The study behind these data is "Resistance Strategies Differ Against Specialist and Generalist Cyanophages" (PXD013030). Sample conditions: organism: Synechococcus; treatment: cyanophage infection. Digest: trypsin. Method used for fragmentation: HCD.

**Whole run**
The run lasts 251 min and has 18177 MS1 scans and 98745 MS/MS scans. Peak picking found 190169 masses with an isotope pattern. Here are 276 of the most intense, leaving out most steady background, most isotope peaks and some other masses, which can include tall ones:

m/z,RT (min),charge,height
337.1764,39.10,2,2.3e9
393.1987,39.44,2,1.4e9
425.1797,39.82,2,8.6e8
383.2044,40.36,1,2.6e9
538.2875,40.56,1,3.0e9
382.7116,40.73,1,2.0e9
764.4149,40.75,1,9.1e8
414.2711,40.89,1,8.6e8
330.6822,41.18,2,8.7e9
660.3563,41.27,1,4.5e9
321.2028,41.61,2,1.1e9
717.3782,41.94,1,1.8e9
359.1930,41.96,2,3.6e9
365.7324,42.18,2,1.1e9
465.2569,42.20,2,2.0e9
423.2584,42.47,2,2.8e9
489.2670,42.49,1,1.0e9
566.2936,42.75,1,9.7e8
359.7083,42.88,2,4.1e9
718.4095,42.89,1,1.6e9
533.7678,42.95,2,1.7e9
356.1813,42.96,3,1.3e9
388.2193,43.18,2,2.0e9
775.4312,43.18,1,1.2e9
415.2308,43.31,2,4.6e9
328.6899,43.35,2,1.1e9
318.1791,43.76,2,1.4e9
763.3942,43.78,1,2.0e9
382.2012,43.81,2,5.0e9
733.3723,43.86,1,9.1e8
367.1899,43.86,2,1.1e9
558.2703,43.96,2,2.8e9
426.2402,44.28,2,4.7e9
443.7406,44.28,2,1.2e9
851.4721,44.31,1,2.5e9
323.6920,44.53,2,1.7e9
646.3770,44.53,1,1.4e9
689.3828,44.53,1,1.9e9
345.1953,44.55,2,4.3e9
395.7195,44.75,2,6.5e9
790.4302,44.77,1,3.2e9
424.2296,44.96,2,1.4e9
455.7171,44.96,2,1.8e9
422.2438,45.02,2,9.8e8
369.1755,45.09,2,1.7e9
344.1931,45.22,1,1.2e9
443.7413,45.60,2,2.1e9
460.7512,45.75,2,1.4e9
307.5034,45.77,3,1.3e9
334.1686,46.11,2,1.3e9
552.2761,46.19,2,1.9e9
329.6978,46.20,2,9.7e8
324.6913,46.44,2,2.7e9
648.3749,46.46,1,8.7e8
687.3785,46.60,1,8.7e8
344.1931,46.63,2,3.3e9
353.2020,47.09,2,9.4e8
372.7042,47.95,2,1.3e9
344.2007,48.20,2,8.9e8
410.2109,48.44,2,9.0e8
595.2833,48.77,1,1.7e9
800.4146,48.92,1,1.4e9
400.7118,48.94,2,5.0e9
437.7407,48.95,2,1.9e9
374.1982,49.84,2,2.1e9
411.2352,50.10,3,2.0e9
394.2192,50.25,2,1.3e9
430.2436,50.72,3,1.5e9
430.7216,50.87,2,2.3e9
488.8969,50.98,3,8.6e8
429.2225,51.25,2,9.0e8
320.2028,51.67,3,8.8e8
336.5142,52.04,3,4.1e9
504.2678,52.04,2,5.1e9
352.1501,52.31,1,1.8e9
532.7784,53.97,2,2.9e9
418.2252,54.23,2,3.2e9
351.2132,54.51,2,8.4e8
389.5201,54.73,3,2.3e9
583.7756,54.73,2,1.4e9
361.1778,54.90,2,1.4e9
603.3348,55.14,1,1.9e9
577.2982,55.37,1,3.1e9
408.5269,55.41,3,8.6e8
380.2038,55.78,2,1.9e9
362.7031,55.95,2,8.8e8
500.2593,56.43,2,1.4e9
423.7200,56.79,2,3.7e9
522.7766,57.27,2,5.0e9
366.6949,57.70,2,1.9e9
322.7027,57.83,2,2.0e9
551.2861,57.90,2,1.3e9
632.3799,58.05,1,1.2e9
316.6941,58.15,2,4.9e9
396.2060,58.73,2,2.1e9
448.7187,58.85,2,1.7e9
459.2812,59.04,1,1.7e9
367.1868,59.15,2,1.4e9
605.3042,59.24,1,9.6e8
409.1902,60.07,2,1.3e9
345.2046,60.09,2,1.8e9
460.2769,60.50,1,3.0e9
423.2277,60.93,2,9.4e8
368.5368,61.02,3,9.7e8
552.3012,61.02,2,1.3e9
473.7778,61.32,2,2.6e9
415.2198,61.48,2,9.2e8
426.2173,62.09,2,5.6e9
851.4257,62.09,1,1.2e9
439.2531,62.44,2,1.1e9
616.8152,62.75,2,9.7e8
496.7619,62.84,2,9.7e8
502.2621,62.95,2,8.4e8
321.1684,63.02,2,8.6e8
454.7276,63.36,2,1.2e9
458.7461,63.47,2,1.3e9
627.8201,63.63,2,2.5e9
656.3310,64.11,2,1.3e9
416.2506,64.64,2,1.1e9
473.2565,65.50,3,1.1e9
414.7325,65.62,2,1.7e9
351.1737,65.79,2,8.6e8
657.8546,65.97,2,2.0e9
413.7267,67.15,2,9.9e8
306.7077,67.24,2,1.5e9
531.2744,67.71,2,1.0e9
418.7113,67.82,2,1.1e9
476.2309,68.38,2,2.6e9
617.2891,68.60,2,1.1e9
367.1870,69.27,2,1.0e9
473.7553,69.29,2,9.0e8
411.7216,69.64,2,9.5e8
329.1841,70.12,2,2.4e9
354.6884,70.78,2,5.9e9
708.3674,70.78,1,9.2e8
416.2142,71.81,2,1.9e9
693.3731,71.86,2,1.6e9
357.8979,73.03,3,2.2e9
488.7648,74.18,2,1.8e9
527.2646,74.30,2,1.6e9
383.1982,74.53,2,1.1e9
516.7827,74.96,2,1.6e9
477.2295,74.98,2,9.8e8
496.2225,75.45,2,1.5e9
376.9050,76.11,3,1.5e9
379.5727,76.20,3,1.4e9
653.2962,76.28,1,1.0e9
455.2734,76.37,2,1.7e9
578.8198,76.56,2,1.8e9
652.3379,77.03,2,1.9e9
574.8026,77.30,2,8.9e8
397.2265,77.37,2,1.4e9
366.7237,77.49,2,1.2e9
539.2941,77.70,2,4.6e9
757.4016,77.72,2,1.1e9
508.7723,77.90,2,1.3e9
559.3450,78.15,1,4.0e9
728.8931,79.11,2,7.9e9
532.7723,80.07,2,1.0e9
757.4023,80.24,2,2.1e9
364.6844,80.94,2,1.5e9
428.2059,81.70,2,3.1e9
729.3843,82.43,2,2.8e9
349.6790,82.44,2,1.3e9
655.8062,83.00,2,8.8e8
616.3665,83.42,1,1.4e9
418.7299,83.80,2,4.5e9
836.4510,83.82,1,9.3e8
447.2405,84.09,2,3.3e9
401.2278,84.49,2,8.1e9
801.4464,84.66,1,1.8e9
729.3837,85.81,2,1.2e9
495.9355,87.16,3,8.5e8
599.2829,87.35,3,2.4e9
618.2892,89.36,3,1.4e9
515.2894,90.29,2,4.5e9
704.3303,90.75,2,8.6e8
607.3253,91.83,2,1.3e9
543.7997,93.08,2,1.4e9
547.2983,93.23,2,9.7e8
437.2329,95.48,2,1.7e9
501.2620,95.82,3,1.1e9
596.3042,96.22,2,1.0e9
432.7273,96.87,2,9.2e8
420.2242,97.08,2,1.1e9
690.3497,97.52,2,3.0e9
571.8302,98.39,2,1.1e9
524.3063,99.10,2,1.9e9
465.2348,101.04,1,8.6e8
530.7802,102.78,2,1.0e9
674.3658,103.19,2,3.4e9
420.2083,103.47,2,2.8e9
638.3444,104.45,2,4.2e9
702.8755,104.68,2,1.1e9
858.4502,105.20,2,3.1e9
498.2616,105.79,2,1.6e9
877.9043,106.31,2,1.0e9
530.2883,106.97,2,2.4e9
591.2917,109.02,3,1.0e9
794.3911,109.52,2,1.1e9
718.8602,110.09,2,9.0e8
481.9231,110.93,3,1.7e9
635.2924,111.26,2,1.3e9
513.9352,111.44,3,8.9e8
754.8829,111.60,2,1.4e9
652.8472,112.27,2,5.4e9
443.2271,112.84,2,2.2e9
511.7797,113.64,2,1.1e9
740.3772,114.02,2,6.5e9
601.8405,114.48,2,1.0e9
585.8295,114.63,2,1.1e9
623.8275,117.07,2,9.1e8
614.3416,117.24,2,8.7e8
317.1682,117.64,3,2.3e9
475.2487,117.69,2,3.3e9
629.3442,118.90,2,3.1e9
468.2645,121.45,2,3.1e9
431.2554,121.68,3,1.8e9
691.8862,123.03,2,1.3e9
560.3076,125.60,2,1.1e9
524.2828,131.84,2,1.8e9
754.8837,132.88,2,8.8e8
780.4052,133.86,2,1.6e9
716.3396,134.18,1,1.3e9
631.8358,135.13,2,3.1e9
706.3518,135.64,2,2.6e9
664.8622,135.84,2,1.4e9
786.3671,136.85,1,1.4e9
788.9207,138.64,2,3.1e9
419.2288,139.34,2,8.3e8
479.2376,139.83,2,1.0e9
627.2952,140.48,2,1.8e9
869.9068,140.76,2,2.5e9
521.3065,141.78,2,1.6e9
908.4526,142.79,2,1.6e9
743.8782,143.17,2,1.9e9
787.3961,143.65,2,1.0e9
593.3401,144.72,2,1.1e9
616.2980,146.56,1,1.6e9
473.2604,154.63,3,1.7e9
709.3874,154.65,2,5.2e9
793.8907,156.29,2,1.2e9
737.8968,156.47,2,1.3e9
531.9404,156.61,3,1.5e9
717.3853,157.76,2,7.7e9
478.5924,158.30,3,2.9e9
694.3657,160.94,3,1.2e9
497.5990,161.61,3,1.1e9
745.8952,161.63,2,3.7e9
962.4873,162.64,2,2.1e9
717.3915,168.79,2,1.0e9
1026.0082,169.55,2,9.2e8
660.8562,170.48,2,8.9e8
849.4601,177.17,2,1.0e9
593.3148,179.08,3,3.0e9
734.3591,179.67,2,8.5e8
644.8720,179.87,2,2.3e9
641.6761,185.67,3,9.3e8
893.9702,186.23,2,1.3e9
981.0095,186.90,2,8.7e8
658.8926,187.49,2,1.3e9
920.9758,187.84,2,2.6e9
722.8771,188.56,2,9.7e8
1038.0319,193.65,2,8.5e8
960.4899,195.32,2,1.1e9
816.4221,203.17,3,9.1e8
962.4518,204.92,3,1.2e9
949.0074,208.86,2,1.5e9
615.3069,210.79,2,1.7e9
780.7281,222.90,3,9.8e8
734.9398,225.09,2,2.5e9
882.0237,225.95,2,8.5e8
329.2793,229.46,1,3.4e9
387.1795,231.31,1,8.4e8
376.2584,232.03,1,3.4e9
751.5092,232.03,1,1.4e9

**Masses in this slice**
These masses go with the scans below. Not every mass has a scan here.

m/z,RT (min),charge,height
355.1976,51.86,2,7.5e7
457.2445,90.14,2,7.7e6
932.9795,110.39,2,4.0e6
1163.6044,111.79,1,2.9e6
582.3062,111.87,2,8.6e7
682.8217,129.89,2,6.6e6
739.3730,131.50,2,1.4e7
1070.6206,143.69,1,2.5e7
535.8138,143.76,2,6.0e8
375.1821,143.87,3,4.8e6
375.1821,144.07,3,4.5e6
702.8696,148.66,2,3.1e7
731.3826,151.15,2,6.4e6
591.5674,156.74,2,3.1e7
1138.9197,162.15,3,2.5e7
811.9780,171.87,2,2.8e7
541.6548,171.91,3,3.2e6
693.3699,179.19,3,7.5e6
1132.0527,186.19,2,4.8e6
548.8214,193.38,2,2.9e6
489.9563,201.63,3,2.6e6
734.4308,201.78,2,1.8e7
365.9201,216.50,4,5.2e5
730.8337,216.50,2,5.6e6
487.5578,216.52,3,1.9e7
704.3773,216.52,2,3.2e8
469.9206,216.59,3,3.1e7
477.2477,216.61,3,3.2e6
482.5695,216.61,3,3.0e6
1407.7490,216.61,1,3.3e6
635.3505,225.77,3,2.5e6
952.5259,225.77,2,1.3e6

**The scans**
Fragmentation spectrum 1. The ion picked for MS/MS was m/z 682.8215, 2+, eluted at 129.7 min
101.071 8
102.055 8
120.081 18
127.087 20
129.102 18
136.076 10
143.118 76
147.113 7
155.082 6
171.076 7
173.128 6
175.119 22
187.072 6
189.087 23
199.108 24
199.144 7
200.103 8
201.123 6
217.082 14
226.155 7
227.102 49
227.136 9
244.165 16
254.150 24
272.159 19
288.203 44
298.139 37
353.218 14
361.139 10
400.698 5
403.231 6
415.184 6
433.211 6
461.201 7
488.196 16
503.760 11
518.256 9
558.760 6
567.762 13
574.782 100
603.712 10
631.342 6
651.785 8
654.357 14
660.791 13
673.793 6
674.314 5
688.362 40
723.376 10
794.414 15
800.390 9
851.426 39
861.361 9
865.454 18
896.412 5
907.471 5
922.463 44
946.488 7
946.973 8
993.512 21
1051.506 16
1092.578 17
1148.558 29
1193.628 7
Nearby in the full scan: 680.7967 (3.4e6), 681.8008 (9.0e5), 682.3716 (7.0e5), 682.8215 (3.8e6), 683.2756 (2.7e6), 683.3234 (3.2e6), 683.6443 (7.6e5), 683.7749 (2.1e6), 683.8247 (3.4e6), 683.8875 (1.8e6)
Ions assigned:
* 175.119 = y1
* 288.203 = y2
* 403.231 = y3
* 518.256 = y4
* 631.342 = y5
* 688.362 = y6
* 851.426 = y7
* 922.463 = y8
* 1051.506 = y9
* 1148.558 = y10
* 574.782 = y10++
* 217.082 = b2
* 189.087 = a2
* 298.139 = int PEA
* 461.201 = int PEAY
* 102.055 = imm(E)
* 136.076 = imm(Y)
Rank 1: SEPEAYGIDDLR, 0.99

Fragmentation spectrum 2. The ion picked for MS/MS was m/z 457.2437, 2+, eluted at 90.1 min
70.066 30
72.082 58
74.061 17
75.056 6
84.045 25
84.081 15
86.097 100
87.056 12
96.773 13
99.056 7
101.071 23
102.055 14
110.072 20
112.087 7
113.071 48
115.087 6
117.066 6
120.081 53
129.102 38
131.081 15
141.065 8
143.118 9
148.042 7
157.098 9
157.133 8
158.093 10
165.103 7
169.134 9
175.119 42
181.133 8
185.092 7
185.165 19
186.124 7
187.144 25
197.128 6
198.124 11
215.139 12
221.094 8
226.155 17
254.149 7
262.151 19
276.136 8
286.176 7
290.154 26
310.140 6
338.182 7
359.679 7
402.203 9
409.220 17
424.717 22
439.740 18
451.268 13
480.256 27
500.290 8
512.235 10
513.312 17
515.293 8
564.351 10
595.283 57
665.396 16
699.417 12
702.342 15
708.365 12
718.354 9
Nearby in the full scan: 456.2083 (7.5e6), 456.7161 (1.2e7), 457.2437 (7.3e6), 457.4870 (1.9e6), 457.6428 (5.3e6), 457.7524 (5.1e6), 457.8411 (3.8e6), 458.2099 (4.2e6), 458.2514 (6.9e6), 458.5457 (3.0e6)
Ions assigned:
* 175.119 = y1
* 338.182 = y2
* 451.268 = y3
* 564.351 = y4
* 665.396 = y5
* 158.093 = y1-NH3
* 185.092 = b2-CH4SO
* 221.094 = a2
* 74.061 = imm(T)
* 86.097 = imm(L/I)
* 112.087 = imm(R-NH3)
Rank 1: M[Oxidation]TTLLYR, 0.99

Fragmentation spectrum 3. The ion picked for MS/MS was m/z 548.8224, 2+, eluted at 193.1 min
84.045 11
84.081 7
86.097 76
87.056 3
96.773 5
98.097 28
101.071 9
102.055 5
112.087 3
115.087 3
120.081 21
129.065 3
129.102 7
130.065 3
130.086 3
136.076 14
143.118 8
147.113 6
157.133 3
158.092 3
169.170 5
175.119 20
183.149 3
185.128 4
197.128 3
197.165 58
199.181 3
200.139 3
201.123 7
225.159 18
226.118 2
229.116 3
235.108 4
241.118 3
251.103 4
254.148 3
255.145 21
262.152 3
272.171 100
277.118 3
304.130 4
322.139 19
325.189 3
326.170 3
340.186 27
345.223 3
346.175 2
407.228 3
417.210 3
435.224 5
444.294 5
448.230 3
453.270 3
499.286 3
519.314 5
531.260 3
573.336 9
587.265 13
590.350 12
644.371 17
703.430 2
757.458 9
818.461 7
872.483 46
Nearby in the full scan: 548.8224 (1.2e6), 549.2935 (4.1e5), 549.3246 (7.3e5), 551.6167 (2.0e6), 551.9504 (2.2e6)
Ions assigned:
* 175.119 = y1
* 345.223 = y3
* 444.294 = y4
* 573.336 = y5
* 644.371 = y6
* 757.458 = y7
* 872.483 = y8
* 225.159 = b2
* 340.186 = b3
* 453.270 = b4
* 158.092 = y1-NH3
* 98.097 = a1
* 197.165 = a2
* 157.133 = int LA-CO
* 185.128 = int LA
* 201.123 = int DL-CO
* 229.116 = int DL
* 84.045 = imm(E-H2O)
* 86.097 = imm(L/I)
* 102.055 = imm(E)
* 112.087 = imm(R-NH3)
Rank 1: [Delta:H(2)C(2)]-VVDLAEVVAR, 0.75

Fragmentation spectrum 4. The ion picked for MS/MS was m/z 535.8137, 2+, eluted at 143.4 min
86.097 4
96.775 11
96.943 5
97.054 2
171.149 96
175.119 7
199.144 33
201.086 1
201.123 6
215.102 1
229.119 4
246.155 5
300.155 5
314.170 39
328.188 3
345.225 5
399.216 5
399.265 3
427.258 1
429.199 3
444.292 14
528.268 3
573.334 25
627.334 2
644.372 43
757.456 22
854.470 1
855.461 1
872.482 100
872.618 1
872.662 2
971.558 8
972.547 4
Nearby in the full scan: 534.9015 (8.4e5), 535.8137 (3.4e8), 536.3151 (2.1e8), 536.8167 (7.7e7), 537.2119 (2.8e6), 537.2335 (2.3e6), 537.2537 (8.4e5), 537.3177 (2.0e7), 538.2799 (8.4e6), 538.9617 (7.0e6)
Ions assigned:
* 175.119 = y1
* 246.155 = y2
* 345.225 = y3
* 444.292 = y4
* 573.334 = y5
* 644.372 = y6
* 757.456 = y7
* 872.482 = y8
* 971.558 = y9
* 199.144 = b2
* 314.170 = b3
* 427.258 = b4
* 627.334 = b6
* 854.470 = y8-H2O
* 855.461 = y8-NH3
* 171.149 = a2
* 201.086 = int AE
* 201.123 = int DL-CO
* 215.102 = int VD
* 229.119 = int DL
* 300.155 = int DLA
* 328.188 = int VDL
* 429.199 = int DLAE
* 86.097 = imm(L/I)
Rank 1: VVDLAEVVAR, 0.99

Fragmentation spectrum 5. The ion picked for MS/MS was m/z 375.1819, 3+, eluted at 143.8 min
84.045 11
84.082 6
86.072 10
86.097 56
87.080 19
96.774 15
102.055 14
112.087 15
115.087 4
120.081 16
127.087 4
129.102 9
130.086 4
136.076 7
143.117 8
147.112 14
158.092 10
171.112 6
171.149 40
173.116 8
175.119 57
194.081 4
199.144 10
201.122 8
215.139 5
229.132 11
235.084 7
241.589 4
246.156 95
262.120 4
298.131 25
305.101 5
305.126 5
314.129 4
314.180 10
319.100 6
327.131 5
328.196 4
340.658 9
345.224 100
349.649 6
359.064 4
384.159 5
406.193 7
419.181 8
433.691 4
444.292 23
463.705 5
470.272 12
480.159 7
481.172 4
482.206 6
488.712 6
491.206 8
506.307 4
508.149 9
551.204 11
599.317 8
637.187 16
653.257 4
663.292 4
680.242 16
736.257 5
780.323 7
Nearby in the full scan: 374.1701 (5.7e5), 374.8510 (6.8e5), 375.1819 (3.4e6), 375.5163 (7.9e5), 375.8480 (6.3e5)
Compared with scan 4, the neutral mass is about 52.91 Da heavier. The peaks in common include scan 4's b2, y1, y2, y3 and y4. Shifted by that mass: that scan's b6 to 680.242.
Ions assigned:
* 175.119 = y1
* 246.156 = y2
* 345.224 = y3
* 173.116 = y3++
* 444.292 = y4
* 199.144 = b2
* 551.204 = b5
* 680.242 = b6
* 158.092 = y1-NH3
* 229.132 = y2-NH3
* 328.196 = y3-NH3
* 314.180 = y6-NH3++
* 171.149 = a2
* 143.117 = int VA-CO
* 171.112 = int VA
* 84.045 = imm(E-H2O)
* 86.097 = imm(L/I)
* 102.055 = imm(E)
* 112.087 = imm(R-NH3)
Rank 1: VVDLAEVVAR + an iron(III) ion in place of three protons (+52.911 Da) (site open), 0.90

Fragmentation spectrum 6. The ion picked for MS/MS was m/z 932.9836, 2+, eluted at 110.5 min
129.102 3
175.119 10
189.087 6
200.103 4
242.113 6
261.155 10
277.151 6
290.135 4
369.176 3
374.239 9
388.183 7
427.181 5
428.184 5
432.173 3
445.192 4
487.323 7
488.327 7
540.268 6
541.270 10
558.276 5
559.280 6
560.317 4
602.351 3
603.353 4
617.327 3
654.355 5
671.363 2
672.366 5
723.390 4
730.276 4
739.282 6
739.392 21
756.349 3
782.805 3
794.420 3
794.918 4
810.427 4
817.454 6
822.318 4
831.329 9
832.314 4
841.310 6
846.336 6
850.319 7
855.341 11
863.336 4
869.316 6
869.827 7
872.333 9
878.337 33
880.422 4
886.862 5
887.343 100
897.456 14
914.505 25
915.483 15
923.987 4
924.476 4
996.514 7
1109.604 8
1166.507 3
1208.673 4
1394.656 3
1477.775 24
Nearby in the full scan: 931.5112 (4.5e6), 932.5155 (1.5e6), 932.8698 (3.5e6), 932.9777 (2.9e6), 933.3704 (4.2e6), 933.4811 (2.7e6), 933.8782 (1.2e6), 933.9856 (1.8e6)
Ions assigned:
* 175.119 = y1
* 723.390 = y7
* 810.427 = y8
* 897.456 = y9
* 996.514 = y10
* 1109.604 = y11
* 1208.673 = y12
* 1477.775 = y15
* 739.392 = y15++
* 189.087 = b2
* 388.183 = b4
* 756.349 = b8
* 880.422 = y9-NH3
* 794.420 = y16-H2O++
* 242.113 = b3-H2O
* 369.176 = int PGDV
* 794.918 = y16-H2O++ isotope
Rank 1: STAQPGDVLVSSGPHGLSR, 0.99

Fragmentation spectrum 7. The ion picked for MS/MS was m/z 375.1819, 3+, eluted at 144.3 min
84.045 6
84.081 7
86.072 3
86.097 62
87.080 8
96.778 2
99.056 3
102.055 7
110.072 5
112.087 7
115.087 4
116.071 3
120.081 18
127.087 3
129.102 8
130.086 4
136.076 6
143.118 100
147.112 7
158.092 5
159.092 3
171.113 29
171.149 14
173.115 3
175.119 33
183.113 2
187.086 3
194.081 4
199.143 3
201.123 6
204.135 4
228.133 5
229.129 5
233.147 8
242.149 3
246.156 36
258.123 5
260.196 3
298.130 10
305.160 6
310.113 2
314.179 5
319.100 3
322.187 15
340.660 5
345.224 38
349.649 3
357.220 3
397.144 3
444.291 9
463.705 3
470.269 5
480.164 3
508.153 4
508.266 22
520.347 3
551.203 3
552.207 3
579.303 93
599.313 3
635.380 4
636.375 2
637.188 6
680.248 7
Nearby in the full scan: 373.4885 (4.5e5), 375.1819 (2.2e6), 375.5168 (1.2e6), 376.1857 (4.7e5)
The same precursor as scan 5 and at about the same time. Recurring here: that scan's b2, b5, b6, y1, y2, y3, y3++ and y4.
Ions assigned:
* 175.119 = y1
* 246.156 = y2
* 345.224 = y3
* 173.115 = y3++
* 444.291 = y4
* 199.143 = b2
* 480.164 = b4
* 551.203 = b5
* 680.248 = b6
* 158.092 = y1-NH3
* 229.129 = y2-NH3
* 314.179 = y6-NH3++
* 171.149 = a2
* 84.045 = imm(E-H2O)
* 86.097 = imm(L/I)
* 102.055 = imm(E)
* 112.087 = imm(R-NH3)
Rank 1: VVDLAEVVAR with an iron(III) ion in place of three protons (+52.911 Da); the site is not settled, 0.90

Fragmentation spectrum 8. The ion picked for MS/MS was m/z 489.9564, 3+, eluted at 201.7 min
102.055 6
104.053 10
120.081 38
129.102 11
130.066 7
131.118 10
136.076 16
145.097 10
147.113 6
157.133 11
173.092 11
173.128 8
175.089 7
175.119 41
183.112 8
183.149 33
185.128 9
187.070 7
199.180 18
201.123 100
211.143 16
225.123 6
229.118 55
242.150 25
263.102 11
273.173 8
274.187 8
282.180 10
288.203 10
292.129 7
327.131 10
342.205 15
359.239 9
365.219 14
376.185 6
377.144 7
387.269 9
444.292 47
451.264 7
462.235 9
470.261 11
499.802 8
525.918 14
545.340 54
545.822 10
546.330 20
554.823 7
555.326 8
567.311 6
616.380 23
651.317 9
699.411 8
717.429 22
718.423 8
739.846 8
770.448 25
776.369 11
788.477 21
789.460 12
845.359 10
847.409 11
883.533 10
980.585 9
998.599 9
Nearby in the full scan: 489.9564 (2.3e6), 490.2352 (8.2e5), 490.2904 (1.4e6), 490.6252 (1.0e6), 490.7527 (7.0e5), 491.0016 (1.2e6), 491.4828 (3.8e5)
Ions assigned:
* 175.119 = y1
* 274.187 = y2
* 387.269 = y3
* 444.292 = y4
* 545.340 = y5
* 273.173 = y5++
* 616.380 = y6
* 717.429 = y7
* 998.599 = y10
* 499.802 = y10++
* 229.118 = b2
* 342.205 = b3
* 470.261 = b4
* 567.311 = b5
* 699.411 = y7-H2O
* 770.448 = y8-H2O
* 883.533 = y9-H2O
* 980.585 = y10-H2O
* 554.823 = y11-H2O++
* 555.326 = y11-NH3++
* 201.123 = a2
* 145.097 = int AT-CO
* 157.133 = int LA-CO
* 173.092 = int AT
* 183.149 = int PL-CO
* 185.128 = int LA
* 211.143 = int PL
* 242.150 = int LQ
* 282.180 = int PLA
Rank 1: DLLQPLATATGLVR, 0.99

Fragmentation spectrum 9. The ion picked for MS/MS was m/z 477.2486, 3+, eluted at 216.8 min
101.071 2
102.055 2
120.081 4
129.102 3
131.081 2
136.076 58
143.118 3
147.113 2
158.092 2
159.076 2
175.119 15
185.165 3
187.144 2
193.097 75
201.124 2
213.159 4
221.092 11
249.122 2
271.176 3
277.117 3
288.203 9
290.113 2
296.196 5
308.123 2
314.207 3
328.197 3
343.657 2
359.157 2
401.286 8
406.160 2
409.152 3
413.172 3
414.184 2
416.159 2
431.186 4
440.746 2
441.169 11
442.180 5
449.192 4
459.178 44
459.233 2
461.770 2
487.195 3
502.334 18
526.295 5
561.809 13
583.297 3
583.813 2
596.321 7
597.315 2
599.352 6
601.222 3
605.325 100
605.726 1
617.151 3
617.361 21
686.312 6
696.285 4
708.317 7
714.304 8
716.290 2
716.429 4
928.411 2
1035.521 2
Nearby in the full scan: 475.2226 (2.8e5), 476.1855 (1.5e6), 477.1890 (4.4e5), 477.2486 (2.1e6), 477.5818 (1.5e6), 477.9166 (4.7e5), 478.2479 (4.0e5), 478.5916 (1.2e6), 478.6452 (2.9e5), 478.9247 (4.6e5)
Ions assigned:
* 175.119 = y1
* 288.203 = y2
* 401.286 = y3
* 502.334 = y4
* 617.361 = y5
* 716.429 = y6
* 526.295 = y9++
* 561.809 = y10++
* 605.325 = y11++
* 221.092 = b2
* 308.123 = b3
* 601.222 = b6
* 714.304 = b7
* 158.092 = y1-NH3
* 271.176 = y2-NH3
* 599.352 = y5-H2O
* 596.321 = y11-H2O++
* 290.113 = b3-H2O
* 193.097 = a2
* 686.312 = a7
* 131.081 = int SA-CO
* 159.076 = int SA
* 185.165 = int IV-CO
* 213.159 = int IV
* 136.076 = imm(Y)
Rank 1: GYSAEAIVDTILR, carrying a sodium ion in place of a proton (+21.982 Da) at an undetermined site, 0.90

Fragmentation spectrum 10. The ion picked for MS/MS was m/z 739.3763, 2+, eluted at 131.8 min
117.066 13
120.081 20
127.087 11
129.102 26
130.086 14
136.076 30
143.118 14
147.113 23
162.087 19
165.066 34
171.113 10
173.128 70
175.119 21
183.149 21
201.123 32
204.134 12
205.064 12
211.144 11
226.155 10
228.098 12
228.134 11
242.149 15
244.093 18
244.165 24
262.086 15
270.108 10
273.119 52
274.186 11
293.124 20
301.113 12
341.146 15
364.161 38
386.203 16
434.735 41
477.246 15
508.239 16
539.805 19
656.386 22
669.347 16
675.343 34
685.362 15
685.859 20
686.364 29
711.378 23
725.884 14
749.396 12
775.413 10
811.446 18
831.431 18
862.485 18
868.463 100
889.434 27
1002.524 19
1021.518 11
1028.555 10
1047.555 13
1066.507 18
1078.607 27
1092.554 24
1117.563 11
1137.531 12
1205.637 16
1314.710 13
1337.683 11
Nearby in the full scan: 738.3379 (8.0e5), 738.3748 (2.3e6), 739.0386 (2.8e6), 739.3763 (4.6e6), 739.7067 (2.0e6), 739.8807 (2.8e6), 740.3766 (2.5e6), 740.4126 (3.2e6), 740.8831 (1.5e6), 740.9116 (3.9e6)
Ions assigned:
* 147.113 = y1
* 775.413 = y6
* 1021.518 = y8
* 1092.554 = y9
* 1205.637 = y10
* 273.119 = b2
* 386.203 = b3
* 129.102 = y1-H2O
* 130.086 = y1-NH3
* 1028.555 = y9-CH4SO
* 117.066 = a1
Rank 1: [Carbamidomethyl]-SQLAM[Oxidation]VQTNWVK, 0.30

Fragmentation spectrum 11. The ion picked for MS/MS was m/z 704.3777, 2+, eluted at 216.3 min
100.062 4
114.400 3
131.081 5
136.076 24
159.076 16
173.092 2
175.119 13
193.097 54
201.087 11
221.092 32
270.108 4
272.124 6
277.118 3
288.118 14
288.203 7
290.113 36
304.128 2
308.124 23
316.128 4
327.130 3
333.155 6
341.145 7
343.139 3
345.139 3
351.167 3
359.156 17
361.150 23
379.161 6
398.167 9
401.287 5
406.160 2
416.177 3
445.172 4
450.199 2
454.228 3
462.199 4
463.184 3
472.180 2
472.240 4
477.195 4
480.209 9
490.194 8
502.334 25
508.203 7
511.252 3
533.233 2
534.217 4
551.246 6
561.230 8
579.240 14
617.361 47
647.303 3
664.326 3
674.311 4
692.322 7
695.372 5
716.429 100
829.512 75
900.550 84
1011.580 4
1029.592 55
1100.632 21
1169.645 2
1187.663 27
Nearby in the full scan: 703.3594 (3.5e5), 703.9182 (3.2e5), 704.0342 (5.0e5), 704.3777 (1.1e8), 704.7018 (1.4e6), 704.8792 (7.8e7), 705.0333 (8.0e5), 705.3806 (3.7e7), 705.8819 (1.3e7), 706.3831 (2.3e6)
Compared with scan 9, this peptide measures about 21.98 Da lighter. The peaks in common include scan 9's b2, b3, y1, y2, y3, y4, y5 and y6. Moved by the same mass: scan 9's b6 to 579.240, b7 to 692.322.
Ions assigned:
* 175.119 = y1
* 288.203 = y2
* 401.287 = y3
* 502.334 = y4
* 617.361 = y5
* 716.429 = y6
* 829.512 = y7
* 900.550 = y8
* 1029.592 = y9
* 1100.632 = y10
* 1187.663 = y11
* 221.092 = b2
* 308.124 = b3
* 379.161 = b4
* 508.203 = b5
* 579.240 = b6
* 692.322 = b7
* 1011.580 = y9-H2O
* 1169.645 = y11-H2O
* 290.113 = b3-H2O
* 361.150 = b4-H2O
* 490.194 = b5-H2O
* 561.230 = b6-H2O
* 674.311 = b7-H2O
* 193.097 = a2
* 351.167 = a4
* 480.209 = a5
* 551.246 = a6
* 664.326 = a7
* 695.372 = precursor-H2O++
* 131.081 = int SA-CO
* 159.076 = int SA
* 173.092 = int AE-CO
* 201.087 = int AE
* 270.108 = int SAE-H2O
* 272.124 = int AEA
* 288.118 = int SAE
* 359.156 = int SAEA
* 136.076 = imm(Y)
Rank 1: GYSAEAIVDTILR, 0.99

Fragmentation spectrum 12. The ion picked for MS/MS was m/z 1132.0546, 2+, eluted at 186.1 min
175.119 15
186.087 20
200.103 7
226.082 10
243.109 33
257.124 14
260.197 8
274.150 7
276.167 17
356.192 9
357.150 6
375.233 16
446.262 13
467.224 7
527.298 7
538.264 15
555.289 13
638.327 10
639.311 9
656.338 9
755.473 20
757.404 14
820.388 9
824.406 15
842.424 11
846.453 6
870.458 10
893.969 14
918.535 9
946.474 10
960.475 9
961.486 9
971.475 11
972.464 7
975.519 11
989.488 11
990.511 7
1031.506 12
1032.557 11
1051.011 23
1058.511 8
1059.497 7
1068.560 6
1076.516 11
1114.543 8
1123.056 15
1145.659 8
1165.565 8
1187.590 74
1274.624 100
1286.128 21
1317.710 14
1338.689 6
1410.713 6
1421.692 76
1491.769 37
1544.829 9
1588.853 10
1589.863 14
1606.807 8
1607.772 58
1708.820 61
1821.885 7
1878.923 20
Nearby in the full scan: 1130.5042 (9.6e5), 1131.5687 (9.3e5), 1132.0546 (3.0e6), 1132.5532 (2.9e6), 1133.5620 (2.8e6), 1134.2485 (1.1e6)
Ions assigned:
* 175.119 = y1
* 276.167 = y2
* 375.233 = y3
* 975.519 = y8
* 1187.590 = y10
* 1274.624 = y11
* 1421.692 = y12
* 1607.772 = y13
* 1708.820 = y14
* 1878.923 = y16
* 186.087 = b2
* 257.124 = b3
* 555.289 = b6
* 656.338 = b7
* 842.424 = b8
* 989.488 = b9
* 1076.516 = b10
* 538.264 = b6-NH3
* 638.327 = b7-H2O
* 639.311 = b7-NH3
* 824.406 = b8-H2O
* 971.475 = b9-H2O
* 972.464 = b9-NH3
* 1058.511 = b10-H2O
* 1059.497 = b10-NH3
* 961.486 = a9
* 1123.056 = precursor-H2O++
* 200.103 = int QA
Rank 1: GQAQGLTWFSPDEEQTLVTR, 0.99

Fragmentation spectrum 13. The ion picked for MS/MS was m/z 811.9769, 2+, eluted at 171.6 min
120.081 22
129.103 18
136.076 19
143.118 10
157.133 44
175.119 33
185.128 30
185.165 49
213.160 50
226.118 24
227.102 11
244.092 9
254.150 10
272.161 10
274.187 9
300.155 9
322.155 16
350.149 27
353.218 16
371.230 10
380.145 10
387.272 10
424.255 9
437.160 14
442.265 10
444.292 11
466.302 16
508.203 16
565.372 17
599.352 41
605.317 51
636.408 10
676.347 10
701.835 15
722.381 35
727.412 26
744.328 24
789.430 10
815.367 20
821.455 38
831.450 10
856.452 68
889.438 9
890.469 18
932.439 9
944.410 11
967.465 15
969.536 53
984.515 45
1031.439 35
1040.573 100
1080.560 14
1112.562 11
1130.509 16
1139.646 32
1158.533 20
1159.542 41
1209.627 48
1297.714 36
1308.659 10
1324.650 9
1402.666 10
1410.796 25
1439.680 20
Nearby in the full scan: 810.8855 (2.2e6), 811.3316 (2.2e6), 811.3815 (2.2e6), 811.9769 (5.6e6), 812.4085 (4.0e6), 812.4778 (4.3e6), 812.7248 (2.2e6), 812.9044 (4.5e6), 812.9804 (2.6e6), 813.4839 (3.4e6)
Ions assigned:
* 175.119 = y1
* 274.187 = y2
* 387.272 = y3
* 599.352 = y5
* 727.412 = y6
* 856.452 = y7
* 969.536 = y8
* 1040.573 = y9
* 1139.646 = y10
* 1297.714 = y12
* 1410.796 = y13
* 213.160 = b2
* 466.302 = b5-H2O
* 565.372 = b6-H2O
* 636.408 = b7-H2O
* 185.165 = a2
* 254.150 = int LGT-H2O
* 272.161 = int LGT
* 371.230 = int LGTV
Rank 1: VILGTVAIEQPDLVR, 0.99
Further peaks fit a co-eluting peptide: AIDDPQYVYDAVVR (2+), giving b2 185.128, b3 300.155, y4 444.292, y6 722.381, y7 821.455, y8 984.515, y10 1209.627, y11 1324.650, y12 1439.680

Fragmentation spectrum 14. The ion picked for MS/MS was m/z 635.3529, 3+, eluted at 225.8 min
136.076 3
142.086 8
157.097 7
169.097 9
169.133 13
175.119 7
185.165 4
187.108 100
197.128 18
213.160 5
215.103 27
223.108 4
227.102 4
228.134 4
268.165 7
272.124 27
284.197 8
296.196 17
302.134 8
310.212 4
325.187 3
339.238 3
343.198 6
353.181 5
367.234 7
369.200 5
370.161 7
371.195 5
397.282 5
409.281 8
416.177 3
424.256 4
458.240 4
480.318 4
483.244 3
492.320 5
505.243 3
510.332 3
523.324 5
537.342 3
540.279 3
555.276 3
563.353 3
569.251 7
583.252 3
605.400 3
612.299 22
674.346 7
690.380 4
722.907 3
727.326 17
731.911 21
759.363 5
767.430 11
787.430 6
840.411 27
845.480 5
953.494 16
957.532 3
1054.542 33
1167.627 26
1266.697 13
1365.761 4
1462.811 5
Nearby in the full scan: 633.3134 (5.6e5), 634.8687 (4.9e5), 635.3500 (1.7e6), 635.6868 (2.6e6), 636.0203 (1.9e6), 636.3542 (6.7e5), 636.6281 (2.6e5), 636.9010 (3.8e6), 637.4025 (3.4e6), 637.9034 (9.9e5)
Ions assigned:
* 175.119 = y1
* 369.200 = y3
* 555.276 = y4
* 612.299 = y5
* 727.326 = y6
* 840.411 = y7
* 953.494 = y8
* 1054.542 = y9
* 1167.627 = y10
* 1266.697 = y11
* 1365.761 = y12
* 1462.811 = y13
* 731.911 = y13++
* 767.430 = y14++
* 845.480 = y16++
* 215.103 = b2
* 272.124 = b3
* 371.195 = b4
* 722.907 = y13-H2O++
* 353.181 = b4-H2O
* 187.108 = a2
* 343.198 = a4
* 157.097 = int VG
* 169.097 = int AP
* 169.133 = int PV-CO
* 185.165 = int VL-CO
* 197.128 = int PV
* 213.160 = int VL
* 228.134 = int GVA
* 268.165 = int VAP
* 296.196 = int PVV
* 325.187 = int GVAP
* 367.234 = int VAPV
* 409.281 = int PVVL
Rank 1: DVGVAPVVLTILDGWGHR, 0.99

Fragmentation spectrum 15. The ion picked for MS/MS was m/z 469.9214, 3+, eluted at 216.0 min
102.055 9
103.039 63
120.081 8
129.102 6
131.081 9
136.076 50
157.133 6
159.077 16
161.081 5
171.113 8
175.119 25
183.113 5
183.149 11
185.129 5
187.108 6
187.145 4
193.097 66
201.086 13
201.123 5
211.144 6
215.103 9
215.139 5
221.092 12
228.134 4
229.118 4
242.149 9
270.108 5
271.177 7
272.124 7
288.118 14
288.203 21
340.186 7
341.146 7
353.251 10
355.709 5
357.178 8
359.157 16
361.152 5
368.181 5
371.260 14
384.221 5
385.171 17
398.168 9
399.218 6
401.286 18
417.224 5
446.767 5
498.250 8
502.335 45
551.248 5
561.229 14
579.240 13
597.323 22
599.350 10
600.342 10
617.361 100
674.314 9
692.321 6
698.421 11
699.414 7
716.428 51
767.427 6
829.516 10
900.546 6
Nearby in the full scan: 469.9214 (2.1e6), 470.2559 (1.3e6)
The same neutral mass as scan 11, at another charge and at about the same time. Recurring here: that scan's y1, y2, y3, y4, y5, y6, y7 and y8.
Ions assigned:
* 175.119 = y1
* 288.203 = y2
* 401.286 = y3
* 502.335 = y4
* 617.361 = y5
* 716.428 = y6
* 829.516 = y7
* 900.546 = y8
* 221.092 = b2
* 579.240 = b6
* 692.321 = b7
* 271.177 = y2-NH3
* 599.350 = y5-H2O
* 698.421 = y6-H2O
* 361.152 = b4-H2O
* 561.229 = b6-H2O
* 674.314 = b7-H2O
* 193.097 = a2
* 551.248 = a6
* 131.081 = int SA-CO
* 157.133 = int AI-CO
* 159.077 = int SA
* 185.129 = int AI
* 187.108 = int VD-CO
* 187.145 = int TI-CO
* 201.086 = int AE
* 215.103 = int VD
* 215.139 = int TI
* 270.108 = int SAE-H2O
* 272.124 = int AEA
* 288.118 = int SAE
* 359.157 = int SAEA
* 102.055 = imm(E)
* 136.076 = imm(Y)
Rank 1: GYSAEAIVDTILR, 0.99

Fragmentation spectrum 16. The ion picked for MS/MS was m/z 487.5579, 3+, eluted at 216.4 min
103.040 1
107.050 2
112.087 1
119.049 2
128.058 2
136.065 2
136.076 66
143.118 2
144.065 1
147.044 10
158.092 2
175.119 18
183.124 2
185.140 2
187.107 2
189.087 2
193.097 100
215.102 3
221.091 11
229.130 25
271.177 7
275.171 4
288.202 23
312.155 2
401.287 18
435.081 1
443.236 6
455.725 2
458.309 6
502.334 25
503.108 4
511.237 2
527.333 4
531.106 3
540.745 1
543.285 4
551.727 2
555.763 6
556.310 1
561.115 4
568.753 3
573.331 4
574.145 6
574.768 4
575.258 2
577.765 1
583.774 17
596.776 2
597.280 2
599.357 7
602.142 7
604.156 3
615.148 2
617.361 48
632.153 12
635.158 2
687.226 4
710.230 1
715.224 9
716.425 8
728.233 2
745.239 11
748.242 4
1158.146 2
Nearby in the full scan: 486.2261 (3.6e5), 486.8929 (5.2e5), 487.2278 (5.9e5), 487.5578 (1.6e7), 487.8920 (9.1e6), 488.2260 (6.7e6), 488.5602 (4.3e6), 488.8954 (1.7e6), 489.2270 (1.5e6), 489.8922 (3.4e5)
Relative to scan 15, the neutral mass is about 52.91 Da heavier. The peaks in common include scan 15's b2, y1, y2, y3, y4, y5 and y6. Shifted by that mass: scan 15's b6 to 632.153, b7 to 745.239.
Ions assigned:
* 175.119 = y1
* 288.202 = y2
* 401.287 = y3
* 502.334 = y4
* 617.361 = y5
* 716.425 = y6
* 221.091 = b2
* 561.115 = b5
* 632.153 = b6
* 745.239 = b7
* 158.092 = y1-NH3
* 271.177 = y2-NH3
* 599.357 = y5-H2O
* 193.097 = a2
* 604.156 = a6
* 187.107 = int VD-CO
* 215.102 = int VD
* 112.087 = imm(R-NH3)
* 136.076 = imm(Y)
Rank 1: GYSAEAIVDTILR with an iron(III) ion in place of three protons (+52.911 Da) (unlocalised), 0.90

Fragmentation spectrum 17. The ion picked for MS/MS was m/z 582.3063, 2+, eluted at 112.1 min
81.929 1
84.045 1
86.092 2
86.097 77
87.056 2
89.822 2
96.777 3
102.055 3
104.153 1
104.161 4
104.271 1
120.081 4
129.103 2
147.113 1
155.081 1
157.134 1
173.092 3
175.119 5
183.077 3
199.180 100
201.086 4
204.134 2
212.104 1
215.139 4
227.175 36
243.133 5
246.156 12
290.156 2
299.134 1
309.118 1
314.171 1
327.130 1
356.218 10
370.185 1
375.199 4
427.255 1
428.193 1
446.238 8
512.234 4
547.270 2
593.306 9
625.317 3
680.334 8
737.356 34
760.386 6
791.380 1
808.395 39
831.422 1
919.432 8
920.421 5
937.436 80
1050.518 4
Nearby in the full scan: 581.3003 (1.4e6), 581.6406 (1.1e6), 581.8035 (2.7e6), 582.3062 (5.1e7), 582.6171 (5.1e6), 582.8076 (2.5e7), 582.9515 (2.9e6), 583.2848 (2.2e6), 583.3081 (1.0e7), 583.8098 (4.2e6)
Ions assigned:
* 175.119 = y1
* 246.156 = y2
* 375.199 = y3
* 446.238 = y4
* 593.306 = y5
* 680.334 = y6
* 737.356 = y7
* 808.395 = y8
* 937.436 = y9
* 1050.518 = y10
* 227.175 = b2
* 356.218 = b3
* 427.255 = b4
* 919.432 = y9-H2O
* 199.180 = a2
* 173.092 = int EA-CO
* 183.077 = int EA-H2O
* 201.086 = int EA
* 215.139 = int IE-CO
* 243.133 = int IE
* 314.171 = int IEA
* 84.045 = imm(E-H2O)
* 86.097 = imm(L/I)
* 102.055 = imm(E)
* 120.081 = imm(F)
Rank 1: LIEAGSFAEAR, 0.99

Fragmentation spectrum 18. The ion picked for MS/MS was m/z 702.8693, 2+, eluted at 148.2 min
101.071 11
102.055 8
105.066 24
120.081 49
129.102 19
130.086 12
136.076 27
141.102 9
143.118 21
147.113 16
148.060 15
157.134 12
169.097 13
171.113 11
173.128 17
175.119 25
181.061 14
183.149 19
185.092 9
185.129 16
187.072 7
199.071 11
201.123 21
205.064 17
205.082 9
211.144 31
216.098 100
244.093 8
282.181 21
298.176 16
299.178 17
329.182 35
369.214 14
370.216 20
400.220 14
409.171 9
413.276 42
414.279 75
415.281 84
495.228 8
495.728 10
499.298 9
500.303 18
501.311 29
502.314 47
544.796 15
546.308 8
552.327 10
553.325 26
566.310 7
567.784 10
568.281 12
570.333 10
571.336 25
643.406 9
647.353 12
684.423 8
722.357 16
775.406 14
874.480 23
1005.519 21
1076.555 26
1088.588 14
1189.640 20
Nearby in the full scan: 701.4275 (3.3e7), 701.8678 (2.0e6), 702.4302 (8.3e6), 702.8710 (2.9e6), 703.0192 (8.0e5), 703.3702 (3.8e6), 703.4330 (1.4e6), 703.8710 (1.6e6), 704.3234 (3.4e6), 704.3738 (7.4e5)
Ions assigned:
* 147.113 = y1
* 546.308 = y4
* 647.353 = y5
* 775.406 = y6
* 874.480 = y7
* 1005.519 = y8
* 1076.555 = y9
* 1189.640 = y10
* 216.098 = b2
* 329.182 = b3
* 400.220 = b4
* 129.102 = y1-H2O
* 130.086 = y1-NH3
* 199.071 = b2-NH3
* 101.071 = imm(Q)
Rank 1: SQLAMVQTNWVK, 0.99

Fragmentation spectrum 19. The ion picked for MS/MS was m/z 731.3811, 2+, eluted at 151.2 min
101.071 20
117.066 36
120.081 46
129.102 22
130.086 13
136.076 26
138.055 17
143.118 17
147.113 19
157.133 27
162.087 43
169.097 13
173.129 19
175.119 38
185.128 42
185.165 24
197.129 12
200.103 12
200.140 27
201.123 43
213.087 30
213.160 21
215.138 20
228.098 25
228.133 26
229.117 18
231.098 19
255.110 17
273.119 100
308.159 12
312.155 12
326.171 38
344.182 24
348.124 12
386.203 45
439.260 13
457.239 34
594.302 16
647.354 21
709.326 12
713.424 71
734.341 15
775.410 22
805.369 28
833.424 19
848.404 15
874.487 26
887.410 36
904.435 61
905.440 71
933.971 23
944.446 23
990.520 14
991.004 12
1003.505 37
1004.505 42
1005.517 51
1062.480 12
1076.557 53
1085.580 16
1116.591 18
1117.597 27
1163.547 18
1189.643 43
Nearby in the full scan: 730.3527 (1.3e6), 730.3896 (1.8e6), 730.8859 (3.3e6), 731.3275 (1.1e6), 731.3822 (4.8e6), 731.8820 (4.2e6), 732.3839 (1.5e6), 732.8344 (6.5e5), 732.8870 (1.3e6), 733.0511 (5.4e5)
Compared with scan 18, this peptide measures about 57.02 Da heavier. Shared peaks include scan 18's y1, y5, y6, y7, y8, y9 and y10. Moved by the same mass: scan 18's b2 to 273.119, b3 to 386.203, b4 to 457.239.
Ions assigned:
* 147.113 = y1
* 647.354 = y5
* 775.410 = y6
* 874.487 = y7
* 1005.517 = y8
* 1076.557 = y9
* 1189.643 = y10
* 273.119 = b2
* 386.203 = b3
* 457.239 = b4
* 129.102 = y1-H2O
* 130.086 = y1-NH3
* 255.110 = b2-H2O
* 117.066 = a1
* 101.071 = imm(Q)
Rank 1: [Carbamidomethyl]-SQLAMVQTNWVK, 0.70

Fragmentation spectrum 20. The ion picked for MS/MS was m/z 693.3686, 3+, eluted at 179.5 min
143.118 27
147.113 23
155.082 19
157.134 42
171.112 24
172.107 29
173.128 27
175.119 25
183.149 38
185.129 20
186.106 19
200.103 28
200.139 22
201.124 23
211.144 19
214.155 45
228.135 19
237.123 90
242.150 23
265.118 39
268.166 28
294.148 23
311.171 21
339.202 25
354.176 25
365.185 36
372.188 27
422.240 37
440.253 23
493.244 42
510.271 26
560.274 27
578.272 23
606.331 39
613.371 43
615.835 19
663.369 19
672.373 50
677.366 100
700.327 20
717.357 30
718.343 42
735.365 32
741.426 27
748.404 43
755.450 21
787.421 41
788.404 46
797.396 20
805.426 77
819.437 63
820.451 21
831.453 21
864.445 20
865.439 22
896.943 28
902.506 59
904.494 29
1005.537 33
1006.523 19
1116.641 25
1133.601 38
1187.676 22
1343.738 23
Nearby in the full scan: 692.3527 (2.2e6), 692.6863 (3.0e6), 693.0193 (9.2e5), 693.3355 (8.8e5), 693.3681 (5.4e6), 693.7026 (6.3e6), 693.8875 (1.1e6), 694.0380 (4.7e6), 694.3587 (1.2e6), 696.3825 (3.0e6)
Ions assigned:
* 147.113 = y1
* 294.148 = y2
* 365.185 = y3
* 493.244 = y4
* 606.331 = y5
* 677.366 = y6
* 805.426 = y7
* 904.494 = y8
* 1005.537 = y9
* 1133.601 = y11
* 1343.738 = y13
* 672.373 = y13++
* 265.118 = b2
* 735.365 = b7
* 613.371 = y6-CH4SO
* 741.426 = y7-CH4SO
* 788.404 = y7-NH3
* 663.369 = y13-H2O++
* 717.357 = b7-H2O
* 718.343 = b7-NH3
* 237.123 = a2
* 242.150 = int IGA
* 268.166 = int PIG
* 339.202 = int PIGA
* 372.188 = int NSLG
* 440.253 = int PIGAT
Rank 1: TYNSLGVPIGATVQAIQAM[Oxidation]K, 0.99

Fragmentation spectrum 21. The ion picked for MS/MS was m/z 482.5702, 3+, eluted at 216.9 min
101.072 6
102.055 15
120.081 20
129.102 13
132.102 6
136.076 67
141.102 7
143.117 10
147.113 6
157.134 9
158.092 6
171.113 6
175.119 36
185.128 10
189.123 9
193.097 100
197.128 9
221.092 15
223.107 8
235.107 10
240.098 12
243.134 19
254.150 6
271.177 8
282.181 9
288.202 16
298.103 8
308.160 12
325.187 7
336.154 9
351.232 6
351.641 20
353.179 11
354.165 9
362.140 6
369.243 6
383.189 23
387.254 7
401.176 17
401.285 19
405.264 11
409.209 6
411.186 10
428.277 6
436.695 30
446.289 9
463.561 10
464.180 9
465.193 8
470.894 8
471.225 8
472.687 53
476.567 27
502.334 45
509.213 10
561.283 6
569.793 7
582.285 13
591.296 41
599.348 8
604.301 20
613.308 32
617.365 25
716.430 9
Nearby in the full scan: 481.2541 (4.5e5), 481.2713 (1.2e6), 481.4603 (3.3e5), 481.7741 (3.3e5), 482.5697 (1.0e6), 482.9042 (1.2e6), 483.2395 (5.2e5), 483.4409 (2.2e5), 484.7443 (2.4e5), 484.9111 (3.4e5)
Relative to scan 15, this peptide measures about 37.95 Da heavier. Recurring here: scan 15's b2, y1, y2, y3, y4, y5 and y6.
Ions assigned:
* 175.119 = y1
* 288.202 = y2
* 401.285 = y3
* 502.334 = y4
* 617.365 = y5
* 716.430 = y6
* 569.793 = y10++
* 613.308 = y11++
* 409.209 = y11+++
* 463.561 = y12+++
* 221.092 = b2
* 158.092 = y1-NH3
* 271.177 = y2-NH3
* 599.348 = y5-H2O
* 561.283 = y10-NH3++
* 604.301 = y11-H2O++
* 193.097 = a2
* 476.567 = precursor-H2O+++
* 157.134 = int AI-CO
* 185.128 = int AI
* 136.076 = imm(Y)
Rank 1: GYSAEAIVDTILR + a calcium ion in place of two protons (+37.947 Da) (site open), 0.90

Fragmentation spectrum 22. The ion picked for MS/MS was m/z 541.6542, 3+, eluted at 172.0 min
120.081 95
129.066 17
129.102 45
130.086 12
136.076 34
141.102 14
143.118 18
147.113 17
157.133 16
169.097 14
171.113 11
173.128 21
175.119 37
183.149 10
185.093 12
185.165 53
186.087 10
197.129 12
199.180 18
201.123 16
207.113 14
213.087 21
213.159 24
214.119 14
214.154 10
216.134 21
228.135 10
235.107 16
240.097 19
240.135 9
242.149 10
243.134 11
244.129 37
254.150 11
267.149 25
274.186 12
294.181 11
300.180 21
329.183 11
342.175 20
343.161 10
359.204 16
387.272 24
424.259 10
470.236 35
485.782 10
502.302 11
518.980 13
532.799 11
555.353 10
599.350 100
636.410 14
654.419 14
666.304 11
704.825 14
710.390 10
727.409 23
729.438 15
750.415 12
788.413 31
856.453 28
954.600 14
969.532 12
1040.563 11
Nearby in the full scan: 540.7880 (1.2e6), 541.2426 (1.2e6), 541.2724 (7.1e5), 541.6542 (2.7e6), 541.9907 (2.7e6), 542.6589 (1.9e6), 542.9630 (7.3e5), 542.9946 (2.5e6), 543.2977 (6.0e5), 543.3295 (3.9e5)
Same neutral mass as scan 13, in a different charge state and at about the same time. Shared peaks include that scan's y1, y2, y3, y5, y6, y7, y8 and y9.
Ions assigned:
* 175.119 = y1
* 274.186 = y2
* 387.272 = y3
* 502.302 = y4
* 599.350 = y5
* 300.180 = y5++
* 727.409 = y6
* 856.453 = y7
* 969.532 = y8
* 1040.563 = y9
* 213.159 = b2
* 654.419 = b7
* 710.390 = y6-NH3
* 636.410 = b7-H2O
* 185.165 = a2
* 329.183 = int GTVA
Rank 1: VILGTVAIEQPDLVR, 0.99

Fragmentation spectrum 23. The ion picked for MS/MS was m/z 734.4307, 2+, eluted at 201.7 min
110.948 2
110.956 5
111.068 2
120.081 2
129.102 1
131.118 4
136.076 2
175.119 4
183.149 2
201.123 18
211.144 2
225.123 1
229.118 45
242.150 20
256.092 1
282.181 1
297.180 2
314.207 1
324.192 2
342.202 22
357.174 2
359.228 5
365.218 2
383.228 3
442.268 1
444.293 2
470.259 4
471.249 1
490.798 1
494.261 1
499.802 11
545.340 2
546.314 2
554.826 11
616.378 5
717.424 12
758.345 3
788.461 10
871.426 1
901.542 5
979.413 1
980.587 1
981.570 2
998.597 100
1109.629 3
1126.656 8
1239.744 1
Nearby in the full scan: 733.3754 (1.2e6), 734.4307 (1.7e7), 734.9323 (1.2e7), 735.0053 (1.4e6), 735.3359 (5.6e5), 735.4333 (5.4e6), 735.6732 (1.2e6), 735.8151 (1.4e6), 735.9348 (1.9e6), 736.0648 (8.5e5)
Same neutral mass as scan 8, in a different charge state and at about the same time. Shared peaks include that scan's b4, y1, y4, y5, y6, y7, y10 and y10++.
Ions assigned:
* 175.119 = y1
* 444.293 = y4
* 545.340 = y5
* 616.378 = y6
* 717.424 = y7
* 788.461 = y8
* 901.542 = y9
* 998.597 = y10
* 499.802 = y10++
* 1126.656 = y11
* 1239.744 = y12
* 229.118 = b2
* 342.202 = b3
* 470.259 = b4
* 442.268 = y9-H2O++
* 980.587 = y10-H2O
* 981.570 = y10-NH3
* 490.798 = y10-H2O++
* 1109.629 = y11-NH3
* 554.826 = y11-H2O++
* 324.192 = b3-H2O
* 201.123 = a2
* 314.207 = a3
* 183.149 = int PL-CO
* 211.144 = int PL
* 242.150 = int LQ
* 282.181 = int PLA
* 383.228 = int PLAT
Rank 1: DLLQPLATATGLVR, 0.99

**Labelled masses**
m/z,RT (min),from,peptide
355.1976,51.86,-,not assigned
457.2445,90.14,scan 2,M[Oxidation]TTLLYR
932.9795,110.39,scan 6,STAQPGDVLVSSGPHGLSR
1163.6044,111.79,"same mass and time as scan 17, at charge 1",LIEAGSFAEAR
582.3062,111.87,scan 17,LIEAGSFAEAR
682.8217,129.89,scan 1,SEPEAYGIDDLR
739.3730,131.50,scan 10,[Carbamidomethyl]-SQLAM[Oxidation]VQTNWVK (only a guess)
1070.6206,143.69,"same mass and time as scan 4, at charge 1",VVDLAEVVAR
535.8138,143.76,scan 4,VVDLAEVVAR
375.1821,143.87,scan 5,"VVDLAEVVAR and an iron(III) ion in place of three protons (+52.911 Da), position not fixed by the fragments"
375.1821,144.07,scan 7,VVDLAEVVAR with an iron(III) ion in place of three protons (+52.911 Da) (unlocalised)
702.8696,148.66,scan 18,SQLAMVQTNWVK
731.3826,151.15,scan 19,[Carbamidomethyl]-SQLAMVQTNWVK (uncertain)
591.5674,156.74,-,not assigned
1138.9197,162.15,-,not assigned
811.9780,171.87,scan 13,VILGTVAIEQPDLVR
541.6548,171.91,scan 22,VILGTVAIEQPDLVR
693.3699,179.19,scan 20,TYNSLGVPIGATVQAIQAM[Oxidation]K
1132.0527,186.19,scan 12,GQAQGLTWFSPDEEQTLVTR
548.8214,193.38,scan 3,[Delta:H(2)C(2)]-VVDLAEVVAR (uncertain)
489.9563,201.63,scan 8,DLLQPLATATGLVR
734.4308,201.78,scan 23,DLLQPLATATGLVR
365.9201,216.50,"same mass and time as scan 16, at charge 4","GYSAEAIVDTILR plus an iron(III) ion in place of three protons (+52.911 Da), site not determined"
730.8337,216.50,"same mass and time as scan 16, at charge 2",GYSAEAIVDTILR + an iron(III) ion in place of three protons (+52.911 Da) (site open)
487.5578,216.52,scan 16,GYSAEAIVDTILR with an iron(III) ion in place of three protons (+52.911 Da) (unlocalised)
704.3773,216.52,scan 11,GYSAEAIVDTILR
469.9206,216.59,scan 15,GYSAEAIVDTILR
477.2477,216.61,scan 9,"GYSAEAIVDTILR and a sodium ion in place of a proton (+21.982 Da), position not fixed by the fragments"
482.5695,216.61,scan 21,GYSAEAIVDTILR + a calcium ion in place of two protons (+37.947 Da) (site open)
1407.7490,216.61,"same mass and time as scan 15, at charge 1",GYSAEAIVDTILR
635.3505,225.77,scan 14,DVGVAPVVLTILDGWGHR
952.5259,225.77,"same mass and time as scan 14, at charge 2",DVGVAPVVLTILDGWGHR